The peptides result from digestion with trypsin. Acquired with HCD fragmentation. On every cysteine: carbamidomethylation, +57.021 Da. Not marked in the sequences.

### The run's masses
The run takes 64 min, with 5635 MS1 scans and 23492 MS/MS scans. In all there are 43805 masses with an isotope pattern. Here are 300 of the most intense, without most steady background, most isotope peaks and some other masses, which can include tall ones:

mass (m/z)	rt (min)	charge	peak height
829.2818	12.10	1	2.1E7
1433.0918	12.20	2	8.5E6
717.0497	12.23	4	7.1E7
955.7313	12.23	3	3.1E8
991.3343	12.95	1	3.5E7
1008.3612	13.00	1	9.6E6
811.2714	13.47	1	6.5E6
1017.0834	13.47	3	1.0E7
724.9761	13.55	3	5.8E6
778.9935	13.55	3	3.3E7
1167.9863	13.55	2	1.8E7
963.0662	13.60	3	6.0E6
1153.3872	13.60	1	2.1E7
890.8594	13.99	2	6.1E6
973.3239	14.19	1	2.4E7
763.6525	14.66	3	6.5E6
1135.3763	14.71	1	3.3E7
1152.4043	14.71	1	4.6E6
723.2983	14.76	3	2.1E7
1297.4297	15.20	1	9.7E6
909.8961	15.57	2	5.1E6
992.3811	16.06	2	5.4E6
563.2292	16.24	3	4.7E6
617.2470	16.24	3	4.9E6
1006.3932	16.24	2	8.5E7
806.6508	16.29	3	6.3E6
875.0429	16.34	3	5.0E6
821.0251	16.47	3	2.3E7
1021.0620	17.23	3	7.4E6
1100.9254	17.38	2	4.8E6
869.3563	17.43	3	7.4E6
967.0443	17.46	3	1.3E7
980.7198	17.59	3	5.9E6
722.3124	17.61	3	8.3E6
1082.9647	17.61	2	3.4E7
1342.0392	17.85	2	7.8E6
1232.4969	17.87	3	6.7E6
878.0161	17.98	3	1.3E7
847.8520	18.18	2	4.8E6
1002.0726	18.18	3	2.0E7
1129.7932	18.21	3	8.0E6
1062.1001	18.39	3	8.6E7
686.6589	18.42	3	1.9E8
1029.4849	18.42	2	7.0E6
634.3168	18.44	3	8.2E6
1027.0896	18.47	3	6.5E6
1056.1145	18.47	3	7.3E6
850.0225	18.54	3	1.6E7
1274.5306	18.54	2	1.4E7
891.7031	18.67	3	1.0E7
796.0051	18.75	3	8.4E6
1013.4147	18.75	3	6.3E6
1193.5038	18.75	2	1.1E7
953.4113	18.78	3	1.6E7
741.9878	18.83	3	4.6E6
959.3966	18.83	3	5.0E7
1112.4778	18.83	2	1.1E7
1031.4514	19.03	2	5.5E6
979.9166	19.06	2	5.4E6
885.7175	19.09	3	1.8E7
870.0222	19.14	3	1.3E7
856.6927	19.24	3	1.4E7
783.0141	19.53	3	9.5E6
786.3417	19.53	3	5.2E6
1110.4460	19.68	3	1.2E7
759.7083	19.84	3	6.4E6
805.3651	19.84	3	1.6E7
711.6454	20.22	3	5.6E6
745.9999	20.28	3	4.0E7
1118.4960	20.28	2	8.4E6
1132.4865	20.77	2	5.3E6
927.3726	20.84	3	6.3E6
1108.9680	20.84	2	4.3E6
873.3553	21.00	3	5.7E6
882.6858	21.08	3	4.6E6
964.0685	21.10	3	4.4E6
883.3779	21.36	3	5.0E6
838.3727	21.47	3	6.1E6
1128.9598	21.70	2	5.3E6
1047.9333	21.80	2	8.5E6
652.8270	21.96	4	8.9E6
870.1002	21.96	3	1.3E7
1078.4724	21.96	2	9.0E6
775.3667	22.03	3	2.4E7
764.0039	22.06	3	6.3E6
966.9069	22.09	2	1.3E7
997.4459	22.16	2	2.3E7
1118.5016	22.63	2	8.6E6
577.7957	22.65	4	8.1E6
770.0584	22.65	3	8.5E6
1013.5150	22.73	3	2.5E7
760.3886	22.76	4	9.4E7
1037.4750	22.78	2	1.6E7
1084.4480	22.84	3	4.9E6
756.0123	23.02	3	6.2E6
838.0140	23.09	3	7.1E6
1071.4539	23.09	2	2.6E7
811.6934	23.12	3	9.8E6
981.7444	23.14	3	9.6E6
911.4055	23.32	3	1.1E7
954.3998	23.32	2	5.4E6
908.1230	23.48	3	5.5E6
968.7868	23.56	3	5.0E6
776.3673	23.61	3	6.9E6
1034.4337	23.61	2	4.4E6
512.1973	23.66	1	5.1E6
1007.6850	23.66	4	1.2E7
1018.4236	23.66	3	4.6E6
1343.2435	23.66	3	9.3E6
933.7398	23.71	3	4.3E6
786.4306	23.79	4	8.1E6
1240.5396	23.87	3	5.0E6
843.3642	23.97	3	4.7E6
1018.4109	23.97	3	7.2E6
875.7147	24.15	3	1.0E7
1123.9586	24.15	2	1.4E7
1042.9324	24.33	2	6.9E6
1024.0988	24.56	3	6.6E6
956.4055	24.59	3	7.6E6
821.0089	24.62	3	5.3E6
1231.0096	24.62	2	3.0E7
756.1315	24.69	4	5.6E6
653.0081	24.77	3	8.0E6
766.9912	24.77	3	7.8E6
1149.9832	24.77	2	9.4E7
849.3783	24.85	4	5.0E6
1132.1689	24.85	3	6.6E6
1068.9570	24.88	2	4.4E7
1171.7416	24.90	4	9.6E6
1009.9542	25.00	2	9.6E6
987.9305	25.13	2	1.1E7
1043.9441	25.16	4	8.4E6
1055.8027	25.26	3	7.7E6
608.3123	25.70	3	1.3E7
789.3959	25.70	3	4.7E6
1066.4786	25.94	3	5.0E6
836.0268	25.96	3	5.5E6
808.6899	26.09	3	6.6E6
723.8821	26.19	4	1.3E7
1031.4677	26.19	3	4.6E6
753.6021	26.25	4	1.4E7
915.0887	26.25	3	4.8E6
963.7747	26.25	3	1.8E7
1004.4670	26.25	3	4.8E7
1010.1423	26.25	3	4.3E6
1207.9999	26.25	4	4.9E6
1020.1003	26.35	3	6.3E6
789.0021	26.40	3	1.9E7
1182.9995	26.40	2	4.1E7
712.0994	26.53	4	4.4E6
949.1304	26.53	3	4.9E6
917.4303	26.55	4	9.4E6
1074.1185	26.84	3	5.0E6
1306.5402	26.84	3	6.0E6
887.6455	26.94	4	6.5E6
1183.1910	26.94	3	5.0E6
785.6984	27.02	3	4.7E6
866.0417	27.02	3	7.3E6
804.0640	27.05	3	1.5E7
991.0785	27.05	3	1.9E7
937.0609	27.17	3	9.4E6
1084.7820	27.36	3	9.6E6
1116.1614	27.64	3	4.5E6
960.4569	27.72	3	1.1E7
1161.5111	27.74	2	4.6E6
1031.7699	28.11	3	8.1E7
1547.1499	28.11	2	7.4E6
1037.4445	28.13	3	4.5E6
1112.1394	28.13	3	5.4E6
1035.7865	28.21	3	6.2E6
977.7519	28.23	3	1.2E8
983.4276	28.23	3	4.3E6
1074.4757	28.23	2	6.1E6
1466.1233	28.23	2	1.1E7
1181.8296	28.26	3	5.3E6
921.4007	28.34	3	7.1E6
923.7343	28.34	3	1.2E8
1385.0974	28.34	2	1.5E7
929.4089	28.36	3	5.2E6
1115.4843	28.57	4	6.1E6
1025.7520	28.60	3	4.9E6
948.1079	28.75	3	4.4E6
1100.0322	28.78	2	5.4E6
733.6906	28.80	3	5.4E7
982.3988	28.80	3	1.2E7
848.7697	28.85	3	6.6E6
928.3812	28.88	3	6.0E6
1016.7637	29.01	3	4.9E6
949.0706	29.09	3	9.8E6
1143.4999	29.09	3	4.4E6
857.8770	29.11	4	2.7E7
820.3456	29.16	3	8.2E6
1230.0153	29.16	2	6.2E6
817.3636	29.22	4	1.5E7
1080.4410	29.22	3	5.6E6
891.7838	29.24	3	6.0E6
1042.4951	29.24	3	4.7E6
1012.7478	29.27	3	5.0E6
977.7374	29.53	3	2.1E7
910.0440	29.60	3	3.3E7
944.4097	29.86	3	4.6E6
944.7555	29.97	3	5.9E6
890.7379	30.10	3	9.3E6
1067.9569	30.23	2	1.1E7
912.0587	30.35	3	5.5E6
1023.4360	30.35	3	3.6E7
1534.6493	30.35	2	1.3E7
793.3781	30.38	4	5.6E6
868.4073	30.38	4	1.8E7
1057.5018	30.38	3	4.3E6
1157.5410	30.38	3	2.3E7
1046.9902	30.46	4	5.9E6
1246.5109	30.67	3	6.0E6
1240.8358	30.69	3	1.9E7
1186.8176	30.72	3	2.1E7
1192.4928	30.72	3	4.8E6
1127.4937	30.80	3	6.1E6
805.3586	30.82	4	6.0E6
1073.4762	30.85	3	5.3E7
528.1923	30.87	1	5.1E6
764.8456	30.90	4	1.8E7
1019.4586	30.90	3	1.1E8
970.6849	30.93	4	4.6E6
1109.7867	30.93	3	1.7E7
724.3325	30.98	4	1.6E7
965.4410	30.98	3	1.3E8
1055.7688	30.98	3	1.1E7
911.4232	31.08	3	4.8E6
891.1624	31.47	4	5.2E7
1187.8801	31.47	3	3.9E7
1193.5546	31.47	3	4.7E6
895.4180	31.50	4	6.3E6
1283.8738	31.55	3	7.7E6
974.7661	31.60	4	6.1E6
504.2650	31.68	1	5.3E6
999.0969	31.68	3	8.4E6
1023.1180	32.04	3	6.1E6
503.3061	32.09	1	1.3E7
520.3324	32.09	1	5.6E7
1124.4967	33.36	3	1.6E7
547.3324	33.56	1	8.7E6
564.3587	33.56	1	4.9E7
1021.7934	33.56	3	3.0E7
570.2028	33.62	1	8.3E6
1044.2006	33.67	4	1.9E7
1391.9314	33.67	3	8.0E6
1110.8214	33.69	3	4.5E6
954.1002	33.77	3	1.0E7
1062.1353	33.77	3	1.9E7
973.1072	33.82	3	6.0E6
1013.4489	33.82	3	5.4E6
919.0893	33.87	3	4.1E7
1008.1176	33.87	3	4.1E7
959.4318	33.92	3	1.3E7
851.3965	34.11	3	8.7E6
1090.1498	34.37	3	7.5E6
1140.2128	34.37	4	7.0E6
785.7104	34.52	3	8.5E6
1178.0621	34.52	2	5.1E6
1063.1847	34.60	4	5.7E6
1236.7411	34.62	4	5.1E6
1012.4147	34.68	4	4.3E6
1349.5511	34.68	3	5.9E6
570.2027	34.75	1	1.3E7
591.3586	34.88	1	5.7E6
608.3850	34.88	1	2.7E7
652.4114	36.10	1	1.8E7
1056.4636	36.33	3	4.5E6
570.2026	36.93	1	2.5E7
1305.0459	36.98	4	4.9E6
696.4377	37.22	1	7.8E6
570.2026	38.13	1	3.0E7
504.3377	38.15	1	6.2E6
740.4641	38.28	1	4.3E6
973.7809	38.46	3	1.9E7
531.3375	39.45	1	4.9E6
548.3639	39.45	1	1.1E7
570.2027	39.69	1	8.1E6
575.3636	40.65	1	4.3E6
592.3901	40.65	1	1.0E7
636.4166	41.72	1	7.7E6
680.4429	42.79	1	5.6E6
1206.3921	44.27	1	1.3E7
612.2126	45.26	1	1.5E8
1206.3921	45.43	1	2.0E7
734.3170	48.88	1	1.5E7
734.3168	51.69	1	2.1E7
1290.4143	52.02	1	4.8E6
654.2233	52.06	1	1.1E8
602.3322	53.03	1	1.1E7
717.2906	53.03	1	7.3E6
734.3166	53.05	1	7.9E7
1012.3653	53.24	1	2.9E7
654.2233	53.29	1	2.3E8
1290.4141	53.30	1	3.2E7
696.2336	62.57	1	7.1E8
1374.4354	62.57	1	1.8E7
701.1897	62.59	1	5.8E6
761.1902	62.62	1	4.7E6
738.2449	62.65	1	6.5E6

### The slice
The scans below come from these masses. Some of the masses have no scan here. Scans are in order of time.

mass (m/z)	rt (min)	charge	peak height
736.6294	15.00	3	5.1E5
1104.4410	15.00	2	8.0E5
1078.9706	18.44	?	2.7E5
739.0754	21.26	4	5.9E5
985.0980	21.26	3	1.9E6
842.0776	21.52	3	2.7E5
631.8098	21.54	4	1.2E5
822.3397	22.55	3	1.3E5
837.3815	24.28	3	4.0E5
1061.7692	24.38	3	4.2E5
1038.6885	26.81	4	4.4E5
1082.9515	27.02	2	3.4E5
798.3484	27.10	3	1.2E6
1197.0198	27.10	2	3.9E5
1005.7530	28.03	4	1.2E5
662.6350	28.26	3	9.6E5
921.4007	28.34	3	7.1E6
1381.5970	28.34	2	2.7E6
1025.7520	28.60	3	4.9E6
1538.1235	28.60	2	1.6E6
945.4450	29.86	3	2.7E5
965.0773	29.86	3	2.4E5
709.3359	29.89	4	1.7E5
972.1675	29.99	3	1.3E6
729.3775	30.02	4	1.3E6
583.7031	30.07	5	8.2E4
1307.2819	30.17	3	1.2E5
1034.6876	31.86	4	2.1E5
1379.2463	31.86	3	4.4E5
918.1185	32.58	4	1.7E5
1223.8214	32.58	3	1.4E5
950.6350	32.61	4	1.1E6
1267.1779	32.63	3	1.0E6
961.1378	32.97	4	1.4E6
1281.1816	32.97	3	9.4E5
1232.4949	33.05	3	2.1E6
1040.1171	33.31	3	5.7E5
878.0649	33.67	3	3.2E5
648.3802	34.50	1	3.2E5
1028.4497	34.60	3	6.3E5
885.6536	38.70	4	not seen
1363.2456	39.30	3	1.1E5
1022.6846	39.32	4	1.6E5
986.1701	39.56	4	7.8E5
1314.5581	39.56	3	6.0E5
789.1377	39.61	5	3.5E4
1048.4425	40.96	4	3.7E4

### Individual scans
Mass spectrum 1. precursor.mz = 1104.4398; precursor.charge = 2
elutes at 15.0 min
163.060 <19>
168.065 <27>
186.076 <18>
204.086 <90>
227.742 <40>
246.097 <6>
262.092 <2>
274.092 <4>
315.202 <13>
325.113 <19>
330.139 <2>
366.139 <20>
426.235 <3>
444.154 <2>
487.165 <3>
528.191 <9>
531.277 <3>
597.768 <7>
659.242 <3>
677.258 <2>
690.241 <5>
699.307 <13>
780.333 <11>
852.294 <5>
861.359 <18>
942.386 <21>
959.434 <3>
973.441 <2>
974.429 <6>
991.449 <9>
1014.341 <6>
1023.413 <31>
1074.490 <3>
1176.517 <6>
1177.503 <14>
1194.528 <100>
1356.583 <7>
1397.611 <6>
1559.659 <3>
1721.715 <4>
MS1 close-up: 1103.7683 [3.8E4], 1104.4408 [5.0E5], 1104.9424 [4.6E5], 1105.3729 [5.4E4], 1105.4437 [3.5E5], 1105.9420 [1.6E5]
Peak annotations:
Y1+	1194.528
ox HexNAc	204.086
ox HexNAc-2H2O	168.065
Y5++	942.386
ox HexHexNAc	366.139
Y4++	861.359
ox HexNAc-H2O	186.076
y(3)+	315.202
Y2++	699.307
Y3++	780.333
ox Hex2HexNAc	528.191
Y0+	991.449
Y1++	597.768
Y2+	1397.611
Y4+	1721.715
y(5)+	531.277
b(6)-H2O+	659.242
Y3+	1559.659
y(4)-H2O+	426.235
b(4)-NH3+	444.154
b(6)+	677.258
b(3)+	330.139
Suggested sequence: QSNMSEPAK plus an N-glycan near 1216 Da; its composition is open [0.90]

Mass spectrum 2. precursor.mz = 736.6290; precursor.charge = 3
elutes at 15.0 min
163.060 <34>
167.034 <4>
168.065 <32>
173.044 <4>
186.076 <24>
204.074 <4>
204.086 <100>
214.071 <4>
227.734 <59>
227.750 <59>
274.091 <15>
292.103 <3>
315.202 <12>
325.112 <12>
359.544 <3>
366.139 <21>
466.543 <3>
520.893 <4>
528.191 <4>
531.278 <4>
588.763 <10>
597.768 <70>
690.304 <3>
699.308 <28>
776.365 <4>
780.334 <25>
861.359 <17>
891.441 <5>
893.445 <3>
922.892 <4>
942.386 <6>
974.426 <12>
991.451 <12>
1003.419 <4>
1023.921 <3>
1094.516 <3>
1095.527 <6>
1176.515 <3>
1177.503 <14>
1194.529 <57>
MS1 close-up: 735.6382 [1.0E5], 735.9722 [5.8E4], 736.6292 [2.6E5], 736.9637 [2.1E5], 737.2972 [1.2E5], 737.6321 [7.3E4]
Peak annotations:
ox HexNAc	204.086
Y1++	597.768
Y1+	1194.529
ox HexNAc-2H2O	168.065
Y2++	699.308
Y3++	780.334
ox HexNAc-H2O	186.076
ox HexHexNAc	366.139
Y4++	861.359
Y0+	991.451
y(3)+	315.202
Y5++	942.386
ox Hex2HexNAc	528.191
y(5)+	531.278
y(7)+	776.365
Y2+++	466.543
Suggested sequence: QSNMSEPAK plus an N-glycan near 1216 Da; its composition is open [0.90]

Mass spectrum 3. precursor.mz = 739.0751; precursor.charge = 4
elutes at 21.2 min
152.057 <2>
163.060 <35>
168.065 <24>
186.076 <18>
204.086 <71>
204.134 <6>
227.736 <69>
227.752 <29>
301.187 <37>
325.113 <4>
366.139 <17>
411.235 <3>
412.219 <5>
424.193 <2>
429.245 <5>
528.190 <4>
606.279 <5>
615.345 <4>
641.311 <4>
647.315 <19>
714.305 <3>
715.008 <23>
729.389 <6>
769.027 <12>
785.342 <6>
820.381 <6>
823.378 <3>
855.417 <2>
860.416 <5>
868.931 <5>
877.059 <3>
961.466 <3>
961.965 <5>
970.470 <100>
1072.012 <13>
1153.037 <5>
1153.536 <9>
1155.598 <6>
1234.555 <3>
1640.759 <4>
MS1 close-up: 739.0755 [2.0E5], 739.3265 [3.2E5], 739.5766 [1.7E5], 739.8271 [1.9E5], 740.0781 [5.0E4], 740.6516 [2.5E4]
Peak annotations:
Y1++	970.470
ox HexNAc	204.086
y(3)+	301.187
ox HexNAc-2H2O	168.065
Y2+++	715.008
Y1+++	647.315
ox HexNAc-H2O	186.076
ox HexHexNAc	366.139
Y2++	1072.012
Y3+++	769.027
Y3++ 13C	1153.536
y(11)+	1155.598
y(7)+	729.389
y(2)+	204.134
Y0++	868.931
Y3++	1153.037
y(4)-NH3+	412.219
y(4)+	429.245
ox Hex2HexNAc	528.190
y(6)+	615.345
Y5+++	877.059
y(4)-H2O+	411.235
b(4)+	424.193
Suggested sequence: TAN[+1216.4229]HSAPSLENSVQPGK [0.90]

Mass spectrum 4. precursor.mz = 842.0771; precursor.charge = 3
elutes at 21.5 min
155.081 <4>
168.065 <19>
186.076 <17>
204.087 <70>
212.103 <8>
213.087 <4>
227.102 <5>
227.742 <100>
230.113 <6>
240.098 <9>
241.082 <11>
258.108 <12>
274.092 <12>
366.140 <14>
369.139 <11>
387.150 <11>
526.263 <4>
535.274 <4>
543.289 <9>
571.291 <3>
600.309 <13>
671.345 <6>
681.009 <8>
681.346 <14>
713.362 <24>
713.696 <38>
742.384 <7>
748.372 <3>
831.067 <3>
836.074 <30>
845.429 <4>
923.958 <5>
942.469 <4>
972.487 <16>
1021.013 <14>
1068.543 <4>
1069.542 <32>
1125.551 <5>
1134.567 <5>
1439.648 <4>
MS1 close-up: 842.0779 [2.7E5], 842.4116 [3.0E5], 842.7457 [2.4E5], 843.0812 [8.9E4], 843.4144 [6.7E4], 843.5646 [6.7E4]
Peak annotations:
y(22)+++ 13C	713.696
y(22)++	1069.542
precursor-H2O+++	836.074
y(22)+++	713.362
y(20)++	972.487
y(21)++	1021.013
y(6)+	600.309
b(2)+	258.108
b(3)+	387.150
b(2)-NH3+	241.082
b(3)-H2O+	369.139
b(2)-H2O+	240.098
y(5)+	543.289
internal-GPG	212.103
y(8)+	742.384
a(2)+	230.113
y(7)+	671.345
y(19)++	923.958
y(12)+	1068.543
b(13)-NH3+	1439.648
y(5)-NH3+	526.263
Suggested sequence: QEEPPPGPQRPDQPASAAAGPGNQK [0.90]

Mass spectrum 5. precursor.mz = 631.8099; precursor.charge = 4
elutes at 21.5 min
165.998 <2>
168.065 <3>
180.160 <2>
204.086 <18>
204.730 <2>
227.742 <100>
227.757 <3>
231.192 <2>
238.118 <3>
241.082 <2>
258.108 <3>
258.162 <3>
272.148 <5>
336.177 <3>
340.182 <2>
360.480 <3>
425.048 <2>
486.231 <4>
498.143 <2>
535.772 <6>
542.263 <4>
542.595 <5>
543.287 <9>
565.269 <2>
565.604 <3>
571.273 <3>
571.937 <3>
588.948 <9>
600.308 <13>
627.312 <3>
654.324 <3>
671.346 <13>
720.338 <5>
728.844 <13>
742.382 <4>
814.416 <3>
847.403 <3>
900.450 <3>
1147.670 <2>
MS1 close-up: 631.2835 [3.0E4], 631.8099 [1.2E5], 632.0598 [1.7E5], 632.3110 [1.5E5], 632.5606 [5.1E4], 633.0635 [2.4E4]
The same neutral mass as scan 4, at another charge and at about the same time. Recurring here: that scan's b(2)+, y(5)+, y(6)+, y(7)+ and y(8)+.
Peak annotations:
b(13)++	728.844
y(6)+	600.308
y(7)+	671.346
y(5)+	543.287
b(13)-NH3++	720.338
y(5)++	272.148
y(8)+	742.382
y(7)++	336.177
y(10)+	900.450
y(7)-NH3+	654.324
b(2)+	258.108
b(16)-H2O++	847.403
precursor-H2O++++	627.312
b(2)-NH3+	241.082
Suggested sequence: QEEPPPGPQRPDQPASAAAGPGNQK [0.90]

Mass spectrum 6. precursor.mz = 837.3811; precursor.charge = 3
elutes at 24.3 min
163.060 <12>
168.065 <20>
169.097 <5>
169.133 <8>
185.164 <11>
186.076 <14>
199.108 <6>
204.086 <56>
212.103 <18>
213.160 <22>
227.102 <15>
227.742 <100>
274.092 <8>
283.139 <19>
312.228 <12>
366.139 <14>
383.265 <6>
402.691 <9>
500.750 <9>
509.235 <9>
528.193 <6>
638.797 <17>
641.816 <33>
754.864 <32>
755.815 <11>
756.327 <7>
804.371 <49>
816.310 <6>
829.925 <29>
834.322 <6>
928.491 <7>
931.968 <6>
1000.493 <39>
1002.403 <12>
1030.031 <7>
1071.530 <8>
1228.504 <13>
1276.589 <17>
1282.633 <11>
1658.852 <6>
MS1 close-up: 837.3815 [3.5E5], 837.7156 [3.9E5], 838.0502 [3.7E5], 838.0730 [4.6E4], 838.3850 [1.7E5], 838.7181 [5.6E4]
Peak annotations:
y(8)+	804.371
y(10)+	1000.493
y(13)++	641.816
y(15)++	754.864
internal-PNA	283.139
b(12)+	1228.504
b(10)+	1002.403
y(13)+	1282.633
y(10)++	500.750
internal-PEPNA	509.235
y(8)++	402.691
y(11)+	1071.530
b(8)-H2O+	816.310
b(8)+	834.322
Suggested sequence: QENSSNSSPAPEPNAPVPSDGTEAK [0.90]

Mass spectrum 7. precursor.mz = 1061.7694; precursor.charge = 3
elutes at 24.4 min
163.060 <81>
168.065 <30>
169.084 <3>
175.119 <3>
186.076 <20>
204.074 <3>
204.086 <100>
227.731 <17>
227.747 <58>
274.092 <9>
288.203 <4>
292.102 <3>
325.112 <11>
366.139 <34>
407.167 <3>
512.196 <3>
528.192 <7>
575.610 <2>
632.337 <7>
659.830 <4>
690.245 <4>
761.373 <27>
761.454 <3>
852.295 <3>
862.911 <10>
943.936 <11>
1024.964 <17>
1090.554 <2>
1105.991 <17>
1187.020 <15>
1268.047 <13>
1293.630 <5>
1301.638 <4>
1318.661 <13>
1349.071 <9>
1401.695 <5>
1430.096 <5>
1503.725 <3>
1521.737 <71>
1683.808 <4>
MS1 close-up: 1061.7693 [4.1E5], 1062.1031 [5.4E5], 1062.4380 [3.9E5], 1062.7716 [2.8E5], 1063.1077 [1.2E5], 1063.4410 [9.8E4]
Peak annotations:
ox HexNAc	204.086
Y1+	1521.737
ox HexHexNAc	366.139
ox HexNAc-2H2O	168.065
Y1++	761.373
ox HexNAc-H2O	186.076
Y4++	1024.964
Y5++	1105.991
Y0+	1318.661
Y3++	943.936
Y2++	862.911
ox Hex2HexNAc	528.192
y(5)+	632.337
Y0++	659.830
y(2)+	288.203
y(1)+	175.119
y(10)+	1090.554
Y2+++	575.610
Suggested sequence: IDSTGNVTNELR, glycosylated (about 1865 Da of glycan, composition uncertain) [0.90]

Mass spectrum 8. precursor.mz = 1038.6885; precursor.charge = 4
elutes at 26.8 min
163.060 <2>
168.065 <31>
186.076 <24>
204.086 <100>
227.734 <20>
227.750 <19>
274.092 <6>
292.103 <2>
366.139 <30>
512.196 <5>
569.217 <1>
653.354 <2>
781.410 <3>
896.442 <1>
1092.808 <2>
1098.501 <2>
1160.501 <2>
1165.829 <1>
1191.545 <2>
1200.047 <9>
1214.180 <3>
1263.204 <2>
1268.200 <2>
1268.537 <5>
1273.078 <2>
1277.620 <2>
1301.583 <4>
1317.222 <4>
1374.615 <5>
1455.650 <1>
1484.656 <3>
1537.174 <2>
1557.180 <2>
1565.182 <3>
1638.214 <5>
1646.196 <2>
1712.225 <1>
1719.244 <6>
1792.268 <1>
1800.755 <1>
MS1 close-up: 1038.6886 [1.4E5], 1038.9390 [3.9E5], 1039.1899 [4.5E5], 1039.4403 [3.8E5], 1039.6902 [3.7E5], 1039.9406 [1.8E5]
Peak annotations:
ox HexNAc	204.086
ox HexNAc-2H2O	168.065
ox HexHexNAc	366.139
ox HexNAc-H2O	186.076
Y1++	1200.047
ox HexHexNAcFuc	512.196
Y2+Fuc++	1374.615
Y2++	1301.583
y(6)+	781.410
Y1+Fuc++	1273.078
y(5)+	653.354
Y0++	1098.501
y(10)+	1277.620
y(7)+	896.442
Suggested sequence: SQTNLTNCPFHDQPHLMR with an N-glycan of about 1956 Da, composition not settled [0.90]

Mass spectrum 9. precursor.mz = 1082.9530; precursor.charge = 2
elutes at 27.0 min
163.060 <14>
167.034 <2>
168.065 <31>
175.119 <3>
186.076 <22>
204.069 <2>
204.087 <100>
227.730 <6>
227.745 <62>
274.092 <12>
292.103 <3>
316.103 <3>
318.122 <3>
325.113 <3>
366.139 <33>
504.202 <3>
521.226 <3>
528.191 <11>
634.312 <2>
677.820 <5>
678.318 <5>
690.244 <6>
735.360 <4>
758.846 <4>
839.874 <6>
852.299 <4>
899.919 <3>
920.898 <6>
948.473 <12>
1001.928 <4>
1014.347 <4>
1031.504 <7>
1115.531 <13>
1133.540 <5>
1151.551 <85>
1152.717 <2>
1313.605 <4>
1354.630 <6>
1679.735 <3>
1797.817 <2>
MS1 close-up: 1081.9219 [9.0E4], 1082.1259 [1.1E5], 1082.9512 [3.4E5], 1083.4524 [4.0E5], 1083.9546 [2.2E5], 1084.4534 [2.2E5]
Peak annotations:
ox HexNAc	204.087
Y1+	1151.551
ox HexHexNAc	366.139
ox HexNAc-2H2O	168.065
ox HexNAc-H2O	186.076
Y0+	948.473
ox Hex2HexNAc	528.191
Y2+	1354.630
Y4++	839.874
Y5++	920.898
Y2++ 13C	678.318
Y2++	677.820
Y3++	758.846
y(5)+	735.360
y(1)+	175.119
y(3)-NH3+	504.202
y(3)+	521.226
y(2)-NH3+	318.122
y(4)+	634.312
Suggested sequence: NVTLWCR with an N-glycan of about 1216 Da, composition not settled [0.90]

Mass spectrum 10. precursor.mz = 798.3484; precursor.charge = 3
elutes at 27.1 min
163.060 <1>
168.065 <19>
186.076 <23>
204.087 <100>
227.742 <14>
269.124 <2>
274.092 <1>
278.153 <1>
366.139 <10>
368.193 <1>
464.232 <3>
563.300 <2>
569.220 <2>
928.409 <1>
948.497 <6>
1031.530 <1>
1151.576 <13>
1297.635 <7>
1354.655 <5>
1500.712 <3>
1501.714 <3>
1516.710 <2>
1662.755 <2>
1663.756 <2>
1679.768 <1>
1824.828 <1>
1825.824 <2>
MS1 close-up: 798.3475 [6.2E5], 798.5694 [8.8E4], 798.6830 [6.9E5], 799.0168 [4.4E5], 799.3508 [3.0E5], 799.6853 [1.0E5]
Peak annotations:
ox HexNAc	204.087
ox HexNAc-H2O	186.076
ox HexNAc-2H2O	168.065
Y1+	1151.576
ox HexHexNAc	366.139
Y1+Fuc+	1297.635
Y0+	948.497
Y2+	1354.655
Y2+Fuc+ 13C	1501.714
y(3)+	464.232
Y2+Fuc+	1500.712
Y3+	1516.710
y(4)+	563.300
b(3)-H2O+	269.124
b(4)-H2O+	368.193
y(2)+	278.153
Suggested sequence: N[+1444.5339]ATVVWMK [0.90]

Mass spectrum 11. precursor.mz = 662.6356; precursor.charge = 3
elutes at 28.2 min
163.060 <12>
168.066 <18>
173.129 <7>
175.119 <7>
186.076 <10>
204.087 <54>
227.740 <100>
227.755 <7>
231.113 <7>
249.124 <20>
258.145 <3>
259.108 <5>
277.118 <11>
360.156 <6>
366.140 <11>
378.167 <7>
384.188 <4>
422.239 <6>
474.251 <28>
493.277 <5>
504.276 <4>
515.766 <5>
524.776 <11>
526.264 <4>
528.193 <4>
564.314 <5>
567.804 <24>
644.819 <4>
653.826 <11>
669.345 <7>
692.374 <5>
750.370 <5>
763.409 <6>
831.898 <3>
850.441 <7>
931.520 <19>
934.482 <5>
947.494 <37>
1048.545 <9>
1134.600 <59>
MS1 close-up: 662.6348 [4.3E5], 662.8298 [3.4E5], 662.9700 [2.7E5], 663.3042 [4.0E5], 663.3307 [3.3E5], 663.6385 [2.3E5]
Peak annotations:
Y1+	1134.600
ox HexNAc	204.087
Y1++	567.804
Y0+	931.520
ox HexNAc-2H2O	168.066
ox HexHexNAc	366.140
ox HexNAc-H2O	186.076
a(2)+	173.129
Y2++	669.345
y(1)+	175.119
Y3++	750.370
ox Hex2HexNAc	528.193
y(4)+	504.276
Suggested sequence: SIN[+1054.3700]LTLDR [0.90]

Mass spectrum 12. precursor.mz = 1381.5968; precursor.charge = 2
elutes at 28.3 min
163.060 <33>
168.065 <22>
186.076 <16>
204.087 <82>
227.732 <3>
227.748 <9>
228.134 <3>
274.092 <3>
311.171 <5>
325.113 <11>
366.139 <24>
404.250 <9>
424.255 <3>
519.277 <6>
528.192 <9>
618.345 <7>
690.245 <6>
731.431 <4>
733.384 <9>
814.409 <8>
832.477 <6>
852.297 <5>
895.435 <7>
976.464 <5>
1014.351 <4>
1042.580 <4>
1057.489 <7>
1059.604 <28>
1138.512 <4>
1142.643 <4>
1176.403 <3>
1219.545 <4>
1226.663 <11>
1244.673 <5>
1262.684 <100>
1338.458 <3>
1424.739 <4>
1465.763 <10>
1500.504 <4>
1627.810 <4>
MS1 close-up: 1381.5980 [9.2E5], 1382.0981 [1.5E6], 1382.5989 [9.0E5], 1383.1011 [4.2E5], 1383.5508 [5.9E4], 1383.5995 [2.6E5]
Peak annotations:
Y1+	1262.684
ox HexNAc	204.087
Y0+	1059.604
ox HexHexNAc	366.139
ox HexNAc-2H2O	168.065
ox HexNAc-H2O	186.076
Y2+	1465.763
y(4)+	404.250
ox Hex2HexNAc	528.192
Y2++	733.384
Y3++	814.409
y(6)+	618.345
Y4++	895.435
y(8)+	832.477
y(5)+	519.277
b(3)-H2O+	311.171
Y5++	976.464
Y3+	1627.810
y(7)+	731.431
b(4)-H2O+	424.255
b(2)+	228.134
Suggested sequence: N[+1702.5813]LTIVDSGLK [0.90]

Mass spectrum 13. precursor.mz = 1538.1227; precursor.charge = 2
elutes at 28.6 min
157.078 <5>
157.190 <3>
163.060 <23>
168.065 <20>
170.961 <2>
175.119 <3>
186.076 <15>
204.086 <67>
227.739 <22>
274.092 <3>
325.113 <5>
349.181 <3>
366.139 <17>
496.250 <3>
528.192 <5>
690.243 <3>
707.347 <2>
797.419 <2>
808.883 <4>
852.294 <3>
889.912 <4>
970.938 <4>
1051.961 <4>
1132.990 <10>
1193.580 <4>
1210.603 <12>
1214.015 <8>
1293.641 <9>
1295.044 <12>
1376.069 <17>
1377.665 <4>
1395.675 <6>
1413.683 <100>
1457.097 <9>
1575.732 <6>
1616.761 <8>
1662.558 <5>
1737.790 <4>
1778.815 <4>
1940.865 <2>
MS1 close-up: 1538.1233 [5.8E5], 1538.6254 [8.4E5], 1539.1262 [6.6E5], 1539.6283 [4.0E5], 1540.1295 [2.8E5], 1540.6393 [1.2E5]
Peak annotations:
Y1+	1413.683
ox HexNAc	204.086
ox HexNAc-2H2O	168.065
ox HexHexNAc	366.139
ox HexNAc-H2O	186.076
Y0+	1210.603
Y2+	1616.761
ox Hex2HexNAc	528.192
Y3+	1778.815
Y3++	889.912
Y4++	970.938
Y5++	1051.961
Y2++	808.883
y(4)+	496.250
y(1)+	175.119
y(3)+	349.181
y(7)+	797.419
Y1++	707.347
Y4+	1940.865
Suggested sequence: GELNSTLFSSR, glycosylated (about 1865 Da of glycan, composition uncertain) [0.90]

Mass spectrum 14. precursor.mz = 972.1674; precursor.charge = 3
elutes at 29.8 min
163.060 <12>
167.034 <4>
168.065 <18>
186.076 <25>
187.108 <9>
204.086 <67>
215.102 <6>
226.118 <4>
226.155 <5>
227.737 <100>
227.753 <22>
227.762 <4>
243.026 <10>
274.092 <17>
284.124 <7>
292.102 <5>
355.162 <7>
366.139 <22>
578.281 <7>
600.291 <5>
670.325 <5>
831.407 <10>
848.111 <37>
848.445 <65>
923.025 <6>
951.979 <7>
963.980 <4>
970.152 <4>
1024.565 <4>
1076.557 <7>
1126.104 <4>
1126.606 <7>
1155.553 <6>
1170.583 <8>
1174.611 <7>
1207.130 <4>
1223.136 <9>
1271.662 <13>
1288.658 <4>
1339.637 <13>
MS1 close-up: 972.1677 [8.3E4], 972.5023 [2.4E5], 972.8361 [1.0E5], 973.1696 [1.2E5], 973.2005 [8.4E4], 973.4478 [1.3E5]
Peak annotations:
y(24)++	1271.662
y(12)+	1339.637
y(15)++	831.407
y(23)++	1223.136
a(2)+	187.108
b(4)-H2O+	355.162
y(10)++	578.281
y(22)++	1174.611
b(3)-H2O+	284.124
y(20)++	1076.557
b(2)+	215.102
y(10)+	1155.553
y(12)++	670.325
y(5)+	600.291
y(18)++	963.980
Suggested sequence: DVSAPPPVPKPPAPPQPSPQTQTPCPAR [0.90]

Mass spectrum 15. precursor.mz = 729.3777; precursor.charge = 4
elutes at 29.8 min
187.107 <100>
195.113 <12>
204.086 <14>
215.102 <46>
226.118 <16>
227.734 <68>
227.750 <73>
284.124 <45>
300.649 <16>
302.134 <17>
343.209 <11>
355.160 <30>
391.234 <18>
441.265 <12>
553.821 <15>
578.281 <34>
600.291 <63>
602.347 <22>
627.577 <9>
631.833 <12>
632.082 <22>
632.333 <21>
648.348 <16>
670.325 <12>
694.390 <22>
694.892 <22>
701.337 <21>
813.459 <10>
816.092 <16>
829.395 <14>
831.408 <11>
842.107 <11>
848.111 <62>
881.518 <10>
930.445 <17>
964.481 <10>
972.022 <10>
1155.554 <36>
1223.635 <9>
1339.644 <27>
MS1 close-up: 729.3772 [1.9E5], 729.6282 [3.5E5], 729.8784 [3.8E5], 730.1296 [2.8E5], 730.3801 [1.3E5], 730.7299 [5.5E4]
The same neutral mass as scan 14, at another charge and at about the same time. Recurring here: that scan's b(2)+, y(5)+, y(10)+, y(10)++, y(12)+, y(12)++ and y(15)++.
Peak annotations:
a(2)+	187.107
y(5)+	600.291
y(24)+++	848.111
b(2)+	215.102
b(3)-H2O+	284.124
y(10)+	1155.554
y(10)++	578.281
b(4)-H2O+	355.160
y(12)+	1339.644
y(6)+	701.337
internal-PPPV	391.234
b(3)+	302.134
y(8)+	930.445
internal-PQ	226.118
y(5)++	300.649
y(7)+	829.395
y(12)++	670.325
internal-PP	195.113
y(15)++	831.408
y(3)+	343.209
Suggested sequence: DVSAPPPVPKPPAPPQPSPQTQTPCPAR [0.90]

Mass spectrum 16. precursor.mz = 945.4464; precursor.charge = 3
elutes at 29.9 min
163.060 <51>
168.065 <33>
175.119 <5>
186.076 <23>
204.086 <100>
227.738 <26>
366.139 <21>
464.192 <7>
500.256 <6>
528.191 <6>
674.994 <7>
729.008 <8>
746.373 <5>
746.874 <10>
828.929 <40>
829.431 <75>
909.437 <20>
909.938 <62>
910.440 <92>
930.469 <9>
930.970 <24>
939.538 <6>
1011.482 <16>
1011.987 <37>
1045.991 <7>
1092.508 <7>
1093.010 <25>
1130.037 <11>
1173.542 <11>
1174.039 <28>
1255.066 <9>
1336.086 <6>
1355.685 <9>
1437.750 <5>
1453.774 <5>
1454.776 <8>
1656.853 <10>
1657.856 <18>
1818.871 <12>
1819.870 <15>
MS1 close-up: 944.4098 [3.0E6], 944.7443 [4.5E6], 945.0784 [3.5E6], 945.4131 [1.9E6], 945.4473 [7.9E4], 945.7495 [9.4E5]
Peak annotations:
y(21)++ 13C	1174.039
y(20)++	1130.037
y(21)++	1173.542
y(18)++	1045.991
y(1)+	175.119
Suggested sequence: SSVSQSPAPTYPSDSHYTSLEQNVPR [0.60]

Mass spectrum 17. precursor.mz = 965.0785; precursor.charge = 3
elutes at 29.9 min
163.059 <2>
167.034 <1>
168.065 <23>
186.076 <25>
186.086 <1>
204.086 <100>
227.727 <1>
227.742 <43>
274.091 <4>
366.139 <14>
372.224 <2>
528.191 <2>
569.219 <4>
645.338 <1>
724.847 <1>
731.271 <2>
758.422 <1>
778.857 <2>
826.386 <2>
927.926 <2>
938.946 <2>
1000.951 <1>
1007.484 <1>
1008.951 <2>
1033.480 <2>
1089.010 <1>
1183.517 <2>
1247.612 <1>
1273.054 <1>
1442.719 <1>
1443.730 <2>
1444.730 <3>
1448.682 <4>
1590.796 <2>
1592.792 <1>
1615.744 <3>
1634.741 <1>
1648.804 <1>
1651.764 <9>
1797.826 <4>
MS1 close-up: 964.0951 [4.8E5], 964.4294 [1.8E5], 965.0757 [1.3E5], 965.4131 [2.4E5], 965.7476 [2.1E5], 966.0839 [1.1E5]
Peak annotations:
ox HexNAc	204.086
ox HexNAc-H2O	186.076
ox HexNAc-2H2O	168.065
ox HexHexNAc	366.139
Y1+	1651.764
Y1+Fuc+	1797.826
Y0+	1448.682
y(4)+	372.224
Y2++	927.926
ox Hex2HexNAc	528.191
Y1++	826.386
y(9)+	1033.480
Y3++	1008.951
y(7)+	758.422
y(11)+	1247.612
Y2+Fuc++	1000.951
y(6)+	645.338
Y0++	724.847
Suggested sequence: N[+1444.5339]STLCDLCIGPAK [0.90]

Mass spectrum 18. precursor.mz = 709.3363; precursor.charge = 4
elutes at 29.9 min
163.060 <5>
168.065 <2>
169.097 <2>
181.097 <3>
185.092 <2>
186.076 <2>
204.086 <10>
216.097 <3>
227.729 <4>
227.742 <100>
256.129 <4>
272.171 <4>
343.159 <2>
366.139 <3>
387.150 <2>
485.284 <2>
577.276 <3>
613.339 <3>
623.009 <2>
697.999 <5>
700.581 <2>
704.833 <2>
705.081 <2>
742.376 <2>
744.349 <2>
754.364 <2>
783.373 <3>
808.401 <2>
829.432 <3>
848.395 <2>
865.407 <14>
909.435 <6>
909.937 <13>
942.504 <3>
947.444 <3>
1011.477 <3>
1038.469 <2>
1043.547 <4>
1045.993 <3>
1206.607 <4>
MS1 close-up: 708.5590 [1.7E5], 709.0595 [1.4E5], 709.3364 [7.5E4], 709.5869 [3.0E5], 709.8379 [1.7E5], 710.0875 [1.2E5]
Peak annotations:
y(15)++	865.407
y(9)+	1043.547
y(2)+	272.171
y(10)+	1206.607
b(3)-H2O+	256.129
y(18)++	1045.993
y(15)+++	577.276
y(8)+	942.504
y(5)+	613.339
b(20)-NH3++	1038.469
precursor-NH3++++	705.081
y(6)+	742.376
y(4)+	485.284
b(8)+	744.349
internal-PSDS	387.150
precursor-H2O++++	704.833
b(4)-H2O+	343.159
Suggested sequence: SSVSQSPAPTYPSDSHYTSLEQNVPR [0.90]

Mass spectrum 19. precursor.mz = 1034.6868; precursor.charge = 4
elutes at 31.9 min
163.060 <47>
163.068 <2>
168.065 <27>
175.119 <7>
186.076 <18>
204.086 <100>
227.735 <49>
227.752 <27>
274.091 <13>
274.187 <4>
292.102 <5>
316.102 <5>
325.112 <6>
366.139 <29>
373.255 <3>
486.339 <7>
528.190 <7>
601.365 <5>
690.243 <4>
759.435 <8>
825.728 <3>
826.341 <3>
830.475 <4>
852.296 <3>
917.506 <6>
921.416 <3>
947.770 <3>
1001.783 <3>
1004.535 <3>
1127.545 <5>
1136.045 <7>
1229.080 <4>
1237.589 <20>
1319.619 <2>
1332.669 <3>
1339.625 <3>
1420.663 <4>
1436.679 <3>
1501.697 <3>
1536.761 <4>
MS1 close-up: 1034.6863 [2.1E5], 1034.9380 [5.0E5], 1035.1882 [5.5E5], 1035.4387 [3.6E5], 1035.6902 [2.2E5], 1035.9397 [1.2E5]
Peak annotations:
ox HexNAc	204.086
ox HexHexNAc	366.139
ox HexNAc-2H2O	168.065
Y1++	1237.589
ox HexNAc-H2O	186.076
y(7)+	759.435
ox Hex2HexNAc	528.190
Y0++	1136.045
y(4)+	486.339
y(1)+	175.119
y(9)+	917.506
y(5)+	601.365
y(2)+	274.187
y(8)+	830.475
y(13)+	1332.669
y(10)+	1004.535
y(3)+	373.255
b(8)-H2O+	921.416
b(7)+	826.341
Suggested sequence: YTCTAQTIVDNSSASADLVVR carrying about 1865 Da of N-glycan of unsettled composition [0.90]

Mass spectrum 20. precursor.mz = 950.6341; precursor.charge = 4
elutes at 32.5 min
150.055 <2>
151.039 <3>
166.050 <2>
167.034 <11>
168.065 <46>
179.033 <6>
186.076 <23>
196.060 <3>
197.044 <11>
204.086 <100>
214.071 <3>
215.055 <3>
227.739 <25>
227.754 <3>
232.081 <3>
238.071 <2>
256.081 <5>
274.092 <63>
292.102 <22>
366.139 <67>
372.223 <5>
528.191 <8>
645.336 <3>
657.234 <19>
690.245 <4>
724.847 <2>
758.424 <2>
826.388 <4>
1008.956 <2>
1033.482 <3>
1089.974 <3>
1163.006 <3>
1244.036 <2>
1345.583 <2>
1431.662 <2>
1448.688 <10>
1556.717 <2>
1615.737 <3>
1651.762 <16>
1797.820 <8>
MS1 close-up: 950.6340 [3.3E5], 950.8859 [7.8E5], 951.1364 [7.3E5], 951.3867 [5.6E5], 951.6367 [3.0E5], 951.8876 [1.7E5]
Peak annotations:
ox HexNAc	204.086
ox HexHexNAc	366.139
ox NeuAc-H2O	274.092
ox HexNAc-2H2O	168.065
ox HexNAc-H2O	186.076
ox NeuAc	292.102
ox HexHexNAcNeuAc	657.234
Y1+	1651.762
Y0+	1448.688
ox Hex2HexNAc	528.191
Y1+Fuc+	1797.820
y(4)+	372.223
Y1++	826.388
y(9)+	1033.482
y(6)+	645.336
Y4++	1089.974
Y0++	724.847
y(7)+	758.424
Y3++	1008.956
Suggested sequence: N[+2350.8304]STLCDLCIGPAK [0.90]

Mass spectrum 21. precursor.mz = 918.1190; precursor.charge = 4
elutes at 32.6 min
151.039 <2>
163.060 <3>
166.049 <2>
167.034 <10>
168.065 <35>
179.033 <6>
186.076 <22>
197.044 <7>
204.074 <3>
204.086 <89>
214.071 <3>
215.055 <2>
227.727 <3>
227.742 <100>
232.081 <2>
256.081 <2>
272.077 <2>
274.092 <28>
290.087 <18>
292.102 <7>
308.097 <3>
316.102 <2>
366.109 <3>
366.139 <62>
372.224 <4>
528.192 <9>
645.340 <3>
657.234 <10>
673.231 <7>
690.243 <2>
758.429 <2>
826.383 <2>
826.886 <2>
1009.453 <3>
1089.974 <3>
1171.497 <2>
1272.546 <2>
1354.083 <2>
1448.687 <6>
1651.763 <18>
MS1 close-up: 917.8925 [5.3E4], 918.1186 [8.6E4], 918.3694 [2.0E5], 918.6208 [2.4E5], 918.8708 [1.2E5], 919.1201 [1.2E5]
Peak annotations:
ox HexNAc	204.086
ox HexHexNAc	366.139
ox HexNAc-2H2O	168.065
ox NeuAc-H2O	274.092
ox HexNAc-H2O	186.076
ox NeuGc-H2O	290.087
Y1+	1651.763
ox HexHexNAcNeuAc	657.234
ox Hex2HexNAc	528.192
ox NeuAc	292.102
Y0+	1448.687
y(4)+	372.224
Y4++	1089.974
y(6)+	645.340
ox NeuGc	308.097
Y1++ 13C	826.886
y(7)+	758.429
Y1++	826.383
Suggested sequence: N[+2220.7674]STLCDLCIGPAK [0.90]

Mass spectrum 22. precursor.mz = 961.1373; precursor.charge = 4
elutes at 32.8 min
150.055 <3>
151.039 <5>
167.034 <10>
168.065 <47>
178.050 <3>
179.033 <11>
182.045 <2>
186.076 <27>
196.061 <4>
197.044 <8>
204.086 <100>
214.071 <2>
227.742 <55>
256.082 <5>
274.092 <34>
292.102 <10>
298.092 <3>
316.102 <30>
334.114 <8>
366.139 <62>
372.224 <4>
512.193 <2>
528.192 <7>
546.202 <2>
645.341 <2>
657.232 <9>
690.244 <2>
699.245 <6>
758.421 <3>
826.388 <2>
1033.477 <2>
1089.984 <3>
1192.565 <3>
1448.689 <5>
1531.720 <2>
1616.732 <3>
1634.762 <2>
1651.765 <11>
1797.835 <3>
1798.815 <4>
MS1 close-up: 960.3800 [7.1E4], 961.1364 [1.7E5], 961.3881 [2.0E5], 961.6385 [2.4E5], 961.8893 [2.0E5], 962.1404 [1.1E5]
Peak annotations:
ox HexNAc	204.086
ox HexHexNAc	366.139
ox HexNAc-2H2O	168.065
ox NeuAc-H2O	274.092
ox HexNAc-H2O	186.076
Y1+	1651.765
ox NeuAc	292.102
ox HexHexNAcNeuAc	657.232
ox Hex2HexNAc	528.192
Y0+	1448.689
y(4)+	372.224
Y1+Fuc+	1797.835
y(7)+	758.421
Y4++	1089.984
y(9)+	1033.477
Y1++	826.388
ox HexHexNAcFuc	512.193
y(6)+	645.341
Suggested sequence: N[+2391.8569]STLCDLCIGPAK isolated at M+1 [0.90]

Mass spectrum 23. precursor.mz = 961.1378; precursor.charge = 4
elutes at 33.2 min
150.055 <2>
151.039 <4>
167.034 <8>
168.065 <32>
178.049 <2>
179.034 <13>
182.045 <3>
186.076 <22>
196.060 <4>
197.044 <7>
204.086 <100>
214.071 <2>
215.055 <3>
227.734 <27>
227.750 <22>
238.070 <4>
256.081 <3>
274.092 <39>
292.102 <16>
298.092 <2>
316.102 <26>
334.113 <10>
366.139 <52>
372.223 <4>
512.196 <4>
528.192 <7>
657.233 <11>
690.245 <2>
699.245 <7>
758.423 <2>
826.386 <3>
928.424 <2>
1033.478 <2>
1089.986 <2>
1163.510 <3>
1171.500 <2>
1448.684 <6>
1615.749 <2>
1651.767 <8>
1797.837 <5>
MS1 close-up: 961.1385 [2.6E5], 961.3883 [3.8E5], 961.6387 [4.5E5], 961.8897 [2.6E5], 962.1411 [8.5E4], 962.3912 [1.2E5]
Peak annotations:
ox HexNAc	204.086
ox HexHexNAc	366.139
ox NeuAc-H2O	274.092
ox HexNAc-2H2O	168.065
ox HexNAc-H2O	186.076
ox NeuAc	292.102
ox HexHexNAcNeuAc	657.233
Y1+	1651.767
ox Hex2HexNAc	528.192
Y0+	1448.684
Y1+Fuc+	1797.837
y(4)+	372.223
ox HexHexNAcFuc	512.196
Y1++	826.386
y(9)+	1033.478
y(7)+	758.423
Y4++	1089.986
Suggested sequence: N[+2391.8569]STLCDLCIGPAK isolated at M+1 [0.90]

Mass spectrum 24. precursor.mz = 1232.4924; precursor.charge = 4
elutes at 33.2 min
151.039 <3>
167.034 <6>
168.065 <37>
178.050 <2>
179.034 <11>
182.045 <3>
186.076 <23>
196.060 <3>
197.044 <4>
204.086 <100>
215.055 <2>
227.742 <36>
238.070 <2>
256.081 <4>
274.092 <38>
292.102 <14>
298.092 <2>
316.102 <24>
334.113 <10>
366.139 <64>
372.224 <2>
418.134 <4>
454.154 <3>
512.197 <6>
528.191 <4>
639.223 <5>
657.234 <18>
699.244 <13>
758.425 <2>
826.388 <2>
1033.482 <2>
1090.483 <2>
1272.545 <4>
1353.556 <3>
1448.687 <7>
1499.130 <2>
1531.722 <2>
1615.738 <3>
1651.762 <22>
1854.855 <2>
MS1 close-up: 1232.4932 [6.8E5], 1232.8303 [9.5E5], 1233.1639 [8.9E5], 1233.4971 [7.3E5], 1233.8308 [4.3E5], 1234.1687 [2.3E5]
Peak annotations:
ox HexNAc	204.086
ox HexHexNAc	366.139
ox NeuAc-H2O	274.092
ox HexNAc-2H2O	168.065
ox HexNAc-H2O	186.076
Y1+	1651.762
ox HexHexNAcNeuAc	657.234
ox NeuAc	292.102
Y0+	1448.687
ox HexHexNAcFuc	512.197
ox Hex2HexNAc	528.191
y(7)+	758.425
Y1++	826.388
y(4)+	372.224
Y2+	1854.855
y(9)+	1033.482
Suggested sequence: NSTLCDLCIGPAK with an N-glycan of about 3477 Da, composition not settled, taking the precursor as the M+1 isotope peak [0.90]

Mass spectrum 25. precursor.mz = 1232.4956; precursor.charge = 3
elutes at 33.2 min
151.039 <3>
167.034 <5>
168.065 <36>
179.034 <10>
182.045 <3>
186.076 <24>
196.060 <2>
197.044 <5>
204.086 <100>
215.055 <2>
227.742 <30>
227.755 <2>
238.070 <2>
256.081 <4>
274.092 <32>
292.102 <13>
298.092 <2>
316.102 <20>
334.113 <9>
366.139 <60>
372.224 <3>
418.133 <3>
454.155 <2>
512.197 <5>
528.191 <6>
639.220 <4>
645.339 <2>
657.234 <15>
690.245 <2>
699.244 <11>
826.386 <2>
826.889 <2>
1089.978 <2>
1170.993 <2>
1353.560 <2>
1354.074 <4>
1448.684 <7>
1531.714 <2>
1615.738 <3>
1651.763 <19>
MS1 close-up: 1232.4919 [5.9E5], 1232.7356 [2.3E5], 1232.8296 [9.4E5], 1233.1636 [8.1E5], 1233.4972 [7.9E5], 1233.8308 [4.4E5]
Peak annotations: none made
Suggested sequence: no reliable match

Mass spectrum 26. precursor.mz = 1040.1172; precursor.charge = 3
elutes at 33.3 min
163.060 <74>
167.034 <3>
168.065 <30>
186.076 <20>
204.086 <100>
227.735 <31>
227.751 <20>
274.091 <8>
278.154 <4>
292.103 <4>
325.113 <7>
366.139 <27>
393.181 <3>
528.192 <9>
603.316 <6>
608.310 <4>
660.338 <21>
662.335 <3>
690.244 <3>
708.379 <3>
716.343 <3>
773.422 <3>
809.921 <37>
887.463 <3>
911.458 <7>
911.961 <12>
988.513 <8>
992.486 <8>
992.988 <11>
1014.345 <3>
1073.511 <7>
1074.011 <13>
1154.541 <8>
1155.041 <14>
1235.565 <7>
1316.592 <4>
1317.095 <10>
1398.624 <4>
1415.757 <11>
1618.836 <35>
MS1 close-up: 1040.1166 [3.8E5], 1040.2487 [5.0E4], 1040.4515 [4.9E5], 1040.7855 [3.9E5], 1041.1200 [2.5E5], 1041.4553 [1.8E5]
Peak annotations:
ox HexNAc	204.086
Y1++	809.921
Y1+	1618.836
ox HexNAc-2H2O	168.065
ox HexHexNAc	366.139
y(6)+	660.338
ox HexNAc-H2O	186.076
Y5++ 13C	1155.041
Y4++ 13C	1074.011
Y2++ 13C	911.961
Y3++ 13C	992.988
Y0+	1415.757
ox Hex2HexNAc	528.192
y(9)+	988.513
Y5++	1154.541
Y3++	992.486
Y4++	1073.511
Y2++	911.458
y(5)+	603.316
y(2)+	278.154
Y0++	708.379
y(8)+	887.463
y(7)+	773.422
y(3)+	393.181
Suggested sequence: LSNITNIGPLDMK with an N-glycan of about 1703 Da, composition not settled [0.90]

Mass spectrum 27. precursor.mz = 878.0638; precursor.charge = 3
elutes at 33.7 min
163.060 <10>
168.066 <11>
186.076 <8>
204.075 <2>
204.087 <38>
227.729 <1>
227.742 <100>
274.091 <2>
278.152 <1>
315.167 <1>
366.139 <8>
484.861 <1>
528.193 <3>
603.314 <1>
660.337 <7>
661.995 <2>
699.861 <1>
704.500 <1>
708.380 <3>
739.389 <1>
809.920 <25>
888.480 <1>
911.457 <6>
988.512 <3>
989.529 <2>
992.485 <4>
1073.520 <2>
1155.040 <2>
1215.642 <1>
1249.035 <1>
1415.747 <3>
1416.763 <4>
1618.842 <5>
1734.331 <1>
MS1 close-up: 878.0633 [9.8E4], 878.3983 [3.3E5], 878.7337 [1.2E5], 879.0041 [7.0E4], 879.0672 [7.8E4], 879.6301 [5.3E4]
Peak annotations:
ox HexNAc	204.087
Y1++	809.920
ox HexNAc-2H2O	168.066
ox HexNAc-H2O	186.076
ox HexHexNAc	366.139
y(6)+	660.337
Y2++	911.457
Y1+	1618.842
Y3++	992.485
y(9)+	988.512
Y0+	1415.747
ox Hex2HexNAc	528.193
Y0++	708.380
Y3+++	661.995
Y4++	1073.520
y(2)+	278.152
y(5)+	603.314
y(11)+	1215.642
b(3)+	315.167
b(7)-NH3+	739.389
Suggested sequence: LSN[+1216.4229]ITNIGPLDMK [0.90]

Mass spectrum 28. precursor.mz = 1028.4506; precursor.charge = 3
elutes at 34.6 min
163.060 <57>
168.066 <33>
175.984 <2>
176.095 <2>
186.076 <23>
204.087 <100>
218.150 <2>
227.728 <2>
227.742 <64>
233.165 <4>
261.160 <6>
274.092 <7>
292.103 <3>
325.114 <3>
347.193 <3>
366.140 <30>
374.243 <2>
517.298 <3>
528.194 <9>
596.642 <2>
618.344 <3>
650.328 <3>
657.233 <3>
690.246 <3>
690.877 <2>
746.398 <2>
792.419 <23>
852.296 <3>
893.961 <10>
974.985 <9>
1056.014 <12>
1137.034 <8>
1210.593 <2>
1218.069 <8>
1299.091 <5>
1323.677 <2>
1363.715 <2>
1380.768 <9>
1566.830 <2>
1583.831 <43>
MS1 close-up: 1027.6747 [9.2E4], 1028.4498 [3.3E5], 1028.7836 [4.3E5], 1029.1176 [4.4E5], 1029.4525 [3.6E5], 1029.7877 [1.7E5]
Peak annotations:
ox HexNAc	204.087
Y1+	1583.831
ox HexNAc-2H2O	168.066
ox HexHexNAc	366.140
Y1++	792.419
ox HexNAc-H2O	186.076
Y4++	1056.014
Y2++	893.961
Y3++	974.985
Y0+	1380.768
ox Hex2HexNAc	528.194
Y5++	1137.034
b(2)+	261.160
a(2)+	233.165
y(3)+	347.193
Y3+++	650.328
y(6)+	618.344
y(5)+	517.298
y(7)+	746.398
Y0++	690.877
b(3)+	374.243
y(2)+	218.150
Suggested sequence: IFIFNQTGIEAK carrying about 1703 Da of N-glycan of unsettled composition [0.90]

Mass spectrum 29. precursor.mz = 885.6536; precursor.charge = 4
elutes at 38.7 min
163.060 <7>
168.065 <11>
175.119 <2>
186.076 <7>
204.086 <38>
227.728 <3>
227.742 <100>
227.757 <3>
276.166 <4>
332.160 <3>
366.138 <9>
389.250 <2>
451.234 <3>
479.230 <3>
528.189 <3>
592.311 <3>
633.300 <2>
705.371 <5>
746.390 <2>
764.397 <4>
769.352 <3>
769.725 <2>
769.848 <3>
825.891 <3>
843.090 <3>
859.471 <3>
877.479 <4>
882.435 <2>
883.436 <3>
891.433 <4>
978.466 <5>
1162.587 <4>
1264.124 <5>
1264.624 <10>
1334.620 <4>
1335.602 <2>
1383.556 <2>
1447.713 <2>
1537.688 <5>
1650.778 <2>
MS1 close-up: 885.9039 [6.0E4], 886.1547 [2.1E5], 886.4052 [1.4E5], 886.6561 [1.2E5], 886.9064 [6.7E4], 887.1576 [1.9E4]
Peak annotations:
b(14)+	1537.688
y(2)+	276.166
b(14)++ 13C	769.848
b(14)++	769.352
b(15)++	825.891
y(1)+	175.119
b(15)+	1650.778
Suggested sequence: TASM[+15.9949]AHFVQGTSRM[+15.9949]IAAESSTEHKECAEPSTR [0.60]

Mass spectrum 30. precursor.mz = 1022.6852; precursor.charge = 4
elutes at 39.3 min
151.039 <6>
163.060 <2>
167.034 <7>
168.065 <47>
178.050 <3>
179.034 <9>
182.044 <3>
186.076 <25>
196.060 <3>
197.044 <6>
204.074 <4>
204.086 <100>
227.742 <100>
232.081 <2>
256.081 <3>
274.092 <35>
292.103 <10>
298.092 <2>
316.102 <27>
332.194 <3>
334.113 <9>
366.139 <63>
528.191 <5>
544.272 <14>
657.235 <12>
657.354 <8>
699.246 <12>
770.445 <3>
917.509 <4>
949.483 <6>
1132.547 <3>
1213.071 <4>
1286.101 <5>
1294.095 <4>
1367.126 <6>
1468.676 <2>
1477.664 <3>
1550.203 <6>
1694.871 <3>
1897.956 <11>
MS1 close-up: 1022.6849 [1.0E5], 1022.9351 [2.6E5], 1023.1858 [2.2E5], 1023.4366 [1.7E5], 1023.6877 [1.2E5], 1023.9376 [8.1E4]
Peak annotations:
ox HexNAc	204.086
ox HexHexNAc	366.139
ox HexNAc-2H2O	168.065
ox NeuAc-H2O	274.092
ox HexNAc-H2O	186.076
y(5)+	544.272
ox HexHexNAcNeuAc	657.235
Y1+	1897.956
ox NeuAc	292.103
y(6)+	657.354
Y1++	949.483
ox Hex2HexNAc	528.191
y(8)+	917.509
Y4++	1213.071
Y5++	1294.095
Y0+	1694.871
y(7)+	770.445
y(3)+	332.194
Suggested sequence: YTGN[+2391.8569]ASALFILPDQGK isolated at M+1 [0.90]

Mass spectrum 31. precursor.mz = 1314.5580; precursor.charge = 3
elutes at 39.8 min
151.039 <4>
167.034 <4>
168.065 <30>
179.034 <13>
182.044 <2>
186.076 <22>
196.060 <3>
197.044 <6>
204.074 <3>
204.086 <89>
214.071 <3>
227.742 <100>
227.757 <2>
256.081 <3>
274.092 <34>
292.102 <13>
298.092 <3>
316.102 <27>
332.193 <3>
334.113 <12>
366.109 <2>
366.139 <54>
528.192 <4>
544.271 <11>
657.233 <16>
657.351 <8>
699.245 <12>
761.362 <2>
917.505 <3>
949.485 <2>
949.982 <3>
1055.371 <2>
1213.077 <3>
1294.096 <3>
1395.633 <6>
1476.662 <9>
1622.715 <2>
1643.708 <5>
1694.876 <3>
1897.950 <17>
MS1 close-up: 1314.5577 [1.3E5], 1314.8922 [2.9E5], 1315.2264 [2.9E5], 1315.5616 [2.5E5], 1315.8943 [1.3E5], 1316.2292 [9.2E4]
Peak annotations:
ox HexNAc	204.086
ox HexHexNAc	366.139
ox NeuAc-H2O	274.092
ox HexNAc-2H2O	168.065
ox HexNAc-H2O	186.076
Y1+	1897.950
ox HexHexNAcNeuAc	657.233
ox NeuAc	292.102
y(5)+	544.271
y(6)+	657.351
ox Hex2HexNAc	528.192
Y1++ 13C	949.982
y(8)+	917.505
Y0+	1694.876
Y4++	1213.077
y(3)+	332.193
Y5++	1294.096
Y1++	949.485
Suggested sequence: YTGNASALFILPDQGK carrying about 2247 Da of N-glycan of unsettled composition [0.90]

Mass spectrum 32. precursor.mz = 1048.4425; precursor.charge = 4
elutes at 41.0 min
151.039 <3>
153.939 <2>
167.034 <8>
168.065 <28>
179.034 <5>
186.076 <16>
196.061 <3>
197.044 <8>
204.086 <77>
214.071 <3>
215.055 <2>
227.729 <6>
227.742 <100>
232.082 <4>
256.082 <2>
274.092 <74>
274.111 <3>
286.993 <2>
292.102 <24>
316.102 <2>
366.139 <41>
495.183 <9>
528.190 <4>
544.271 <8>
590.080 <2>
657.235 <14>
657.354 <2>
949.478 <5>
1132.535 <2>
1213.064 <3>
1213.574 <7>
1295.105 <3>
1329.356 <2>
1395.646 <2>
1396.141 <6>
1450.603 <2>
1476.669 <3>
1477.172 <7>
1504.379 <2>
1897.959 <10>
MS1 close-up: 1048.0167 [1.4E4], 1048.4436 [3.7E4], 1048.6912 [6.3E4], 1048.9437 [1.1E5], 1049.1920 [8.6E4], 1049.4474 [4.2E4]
Peak annotations: none made
Suggested sequence: unknown

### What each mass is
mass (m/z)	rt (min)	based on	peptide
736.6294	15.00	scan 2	QSNMSEPAK carrying about 1216 Da of N-glycan of unsettled composition
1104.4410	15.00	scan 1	QSNMSEPAK carrying about 1216 Da of N-glycan of unsettled composition
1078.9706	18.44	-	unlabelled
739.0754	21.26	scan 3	TAN[+1216.4229]HSAPSLENSVQPGK
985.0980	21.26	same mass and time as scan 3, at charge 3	TAN[+1216.4229]HSAPSLENSVQPGK
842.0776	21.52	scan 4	QEEPPPGPQRPDQPASAAAGPGNQK
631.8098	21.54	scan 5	QEEPPPGPQRPDQPASAAAGPGNQK
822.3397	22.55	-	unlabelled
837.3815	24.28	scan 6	QENSSNSSPAPEPNAPVPSDGTEAK
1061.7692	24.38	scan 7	IDSTGNVTNELR carrying about 1865 Da of N-glycan of unsettled composition
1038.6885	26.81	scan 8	SQTNLTNCPFHDQPHLMR, glycosylated (about 1956 Da of glycan, composition uncertain)
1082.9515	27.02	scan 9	NVTLWCR plus an N-glycan near 1216 Da; its composition is open
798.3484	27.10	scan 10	N[+1444.5339]ATVVWMK
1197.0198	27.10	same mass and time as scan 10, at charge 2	N[+1444.5339]ATVVWMK
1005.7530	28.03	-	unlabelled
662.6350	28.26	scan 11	SIN[+1054.3700]LTLDR
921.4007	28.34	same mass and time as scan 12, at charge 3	N[+1702.5813]LTIVDSGLK
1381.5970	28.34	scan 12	N[+1702.5813]LTIVDSGLK
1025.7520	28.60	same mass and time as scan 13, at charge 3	GELNSTLFSSR plus an N-glycan near 1865 Da; its composition is open
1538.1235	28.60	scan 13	GELNSTLFSSR plus an N-glycan near 1865 Da; its composition is open
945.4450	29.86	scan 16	SSVSQSPAPTYPSDSHYTSLEQNVPR (uncertain)
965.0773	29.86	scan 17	N[+1444.5339]STLCDLCIGPAK
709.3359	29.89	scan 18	SSVSQSPAPTYPSDSHYTSLEQNVPR
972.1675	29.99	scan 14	DVSAPPPVPKPPAPPQPSPQTQTPCPAR
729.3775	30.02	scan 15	DVSAPPPVPKPPAPPQPSPQTQTPCPAR
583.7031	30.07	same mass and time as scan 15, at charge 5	DVSAPPPVPKPPAPPQPSPQTQTPCPAR
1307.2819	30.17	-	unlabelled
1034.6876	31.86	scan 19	YTCTAQTIVDNSSASADLVVR, glycosylated (about 1865 Da of glycan, composition uncertain)
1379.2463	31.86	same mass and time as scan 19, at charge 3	YTCTAQTIVDNSSASADLVVR, glycosylated (about 1865 Da of glycan, composition uncertain)
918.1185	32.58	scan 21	N[+2220.7674]STLCDLCIGPAK
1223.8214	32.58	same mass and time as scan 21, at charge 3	N[+2220.7674]STLCDLCIGPAK
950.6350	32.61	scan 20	N[+2350.8304]STLCDLCIGPAK
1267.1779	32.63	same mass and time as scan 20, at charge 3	N[+2350.8304]STLCDLCIGPAK
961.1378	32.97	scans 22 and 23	N[+2391.8569]STLCDLCIGPAK isolated at M+1
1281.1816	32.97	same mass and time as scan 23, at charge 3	N[+2391.8569]STLCDLCIGPAK isolated at M+1
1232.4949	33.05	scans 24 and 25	NSTLCDLCIGPAK carrying about 3477 Da of N-glycan of unsettled composition, taking the precursor as the M+1 isotope peak
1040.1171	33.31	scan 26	LSNITNIGPLDMK carrying about 1703 Da of N-glycan of unsettled composition
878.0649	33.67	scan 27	LSN[+1216.4229]ITNIGPLDMK
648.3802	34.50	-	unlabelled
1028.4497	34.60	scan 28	IFIFNQTGIEAK plus an N-glycan near 1703 Da; its composition is open
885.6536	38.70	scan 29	TASM[+15.9949]AHFVQGTSRM[+15.9949]IAAESSTEHKECAEPSTR (uncertain)
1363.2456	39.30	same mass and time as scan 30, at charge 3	YTGN[+2391.8569]ASALFILPDQGK isolated at M+1
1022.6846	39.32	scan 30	YTGN[+2391.8569]ASALFILPDQGK isolated at M+1
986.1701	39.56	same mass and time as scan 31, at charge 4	YTGNASALFILPDQGK plus an N-glycan near 2247 Da; its composition is open
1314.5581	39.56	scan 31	YTGNASALFILPDQGK carrying about 2247 Da of N-glycan of unsettled composition
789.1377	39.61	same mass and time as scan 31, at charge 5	YTGNASALFILPDQGK plus an N-glycan near 2247 Da; its composition is open
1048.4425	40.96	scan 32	unlabelled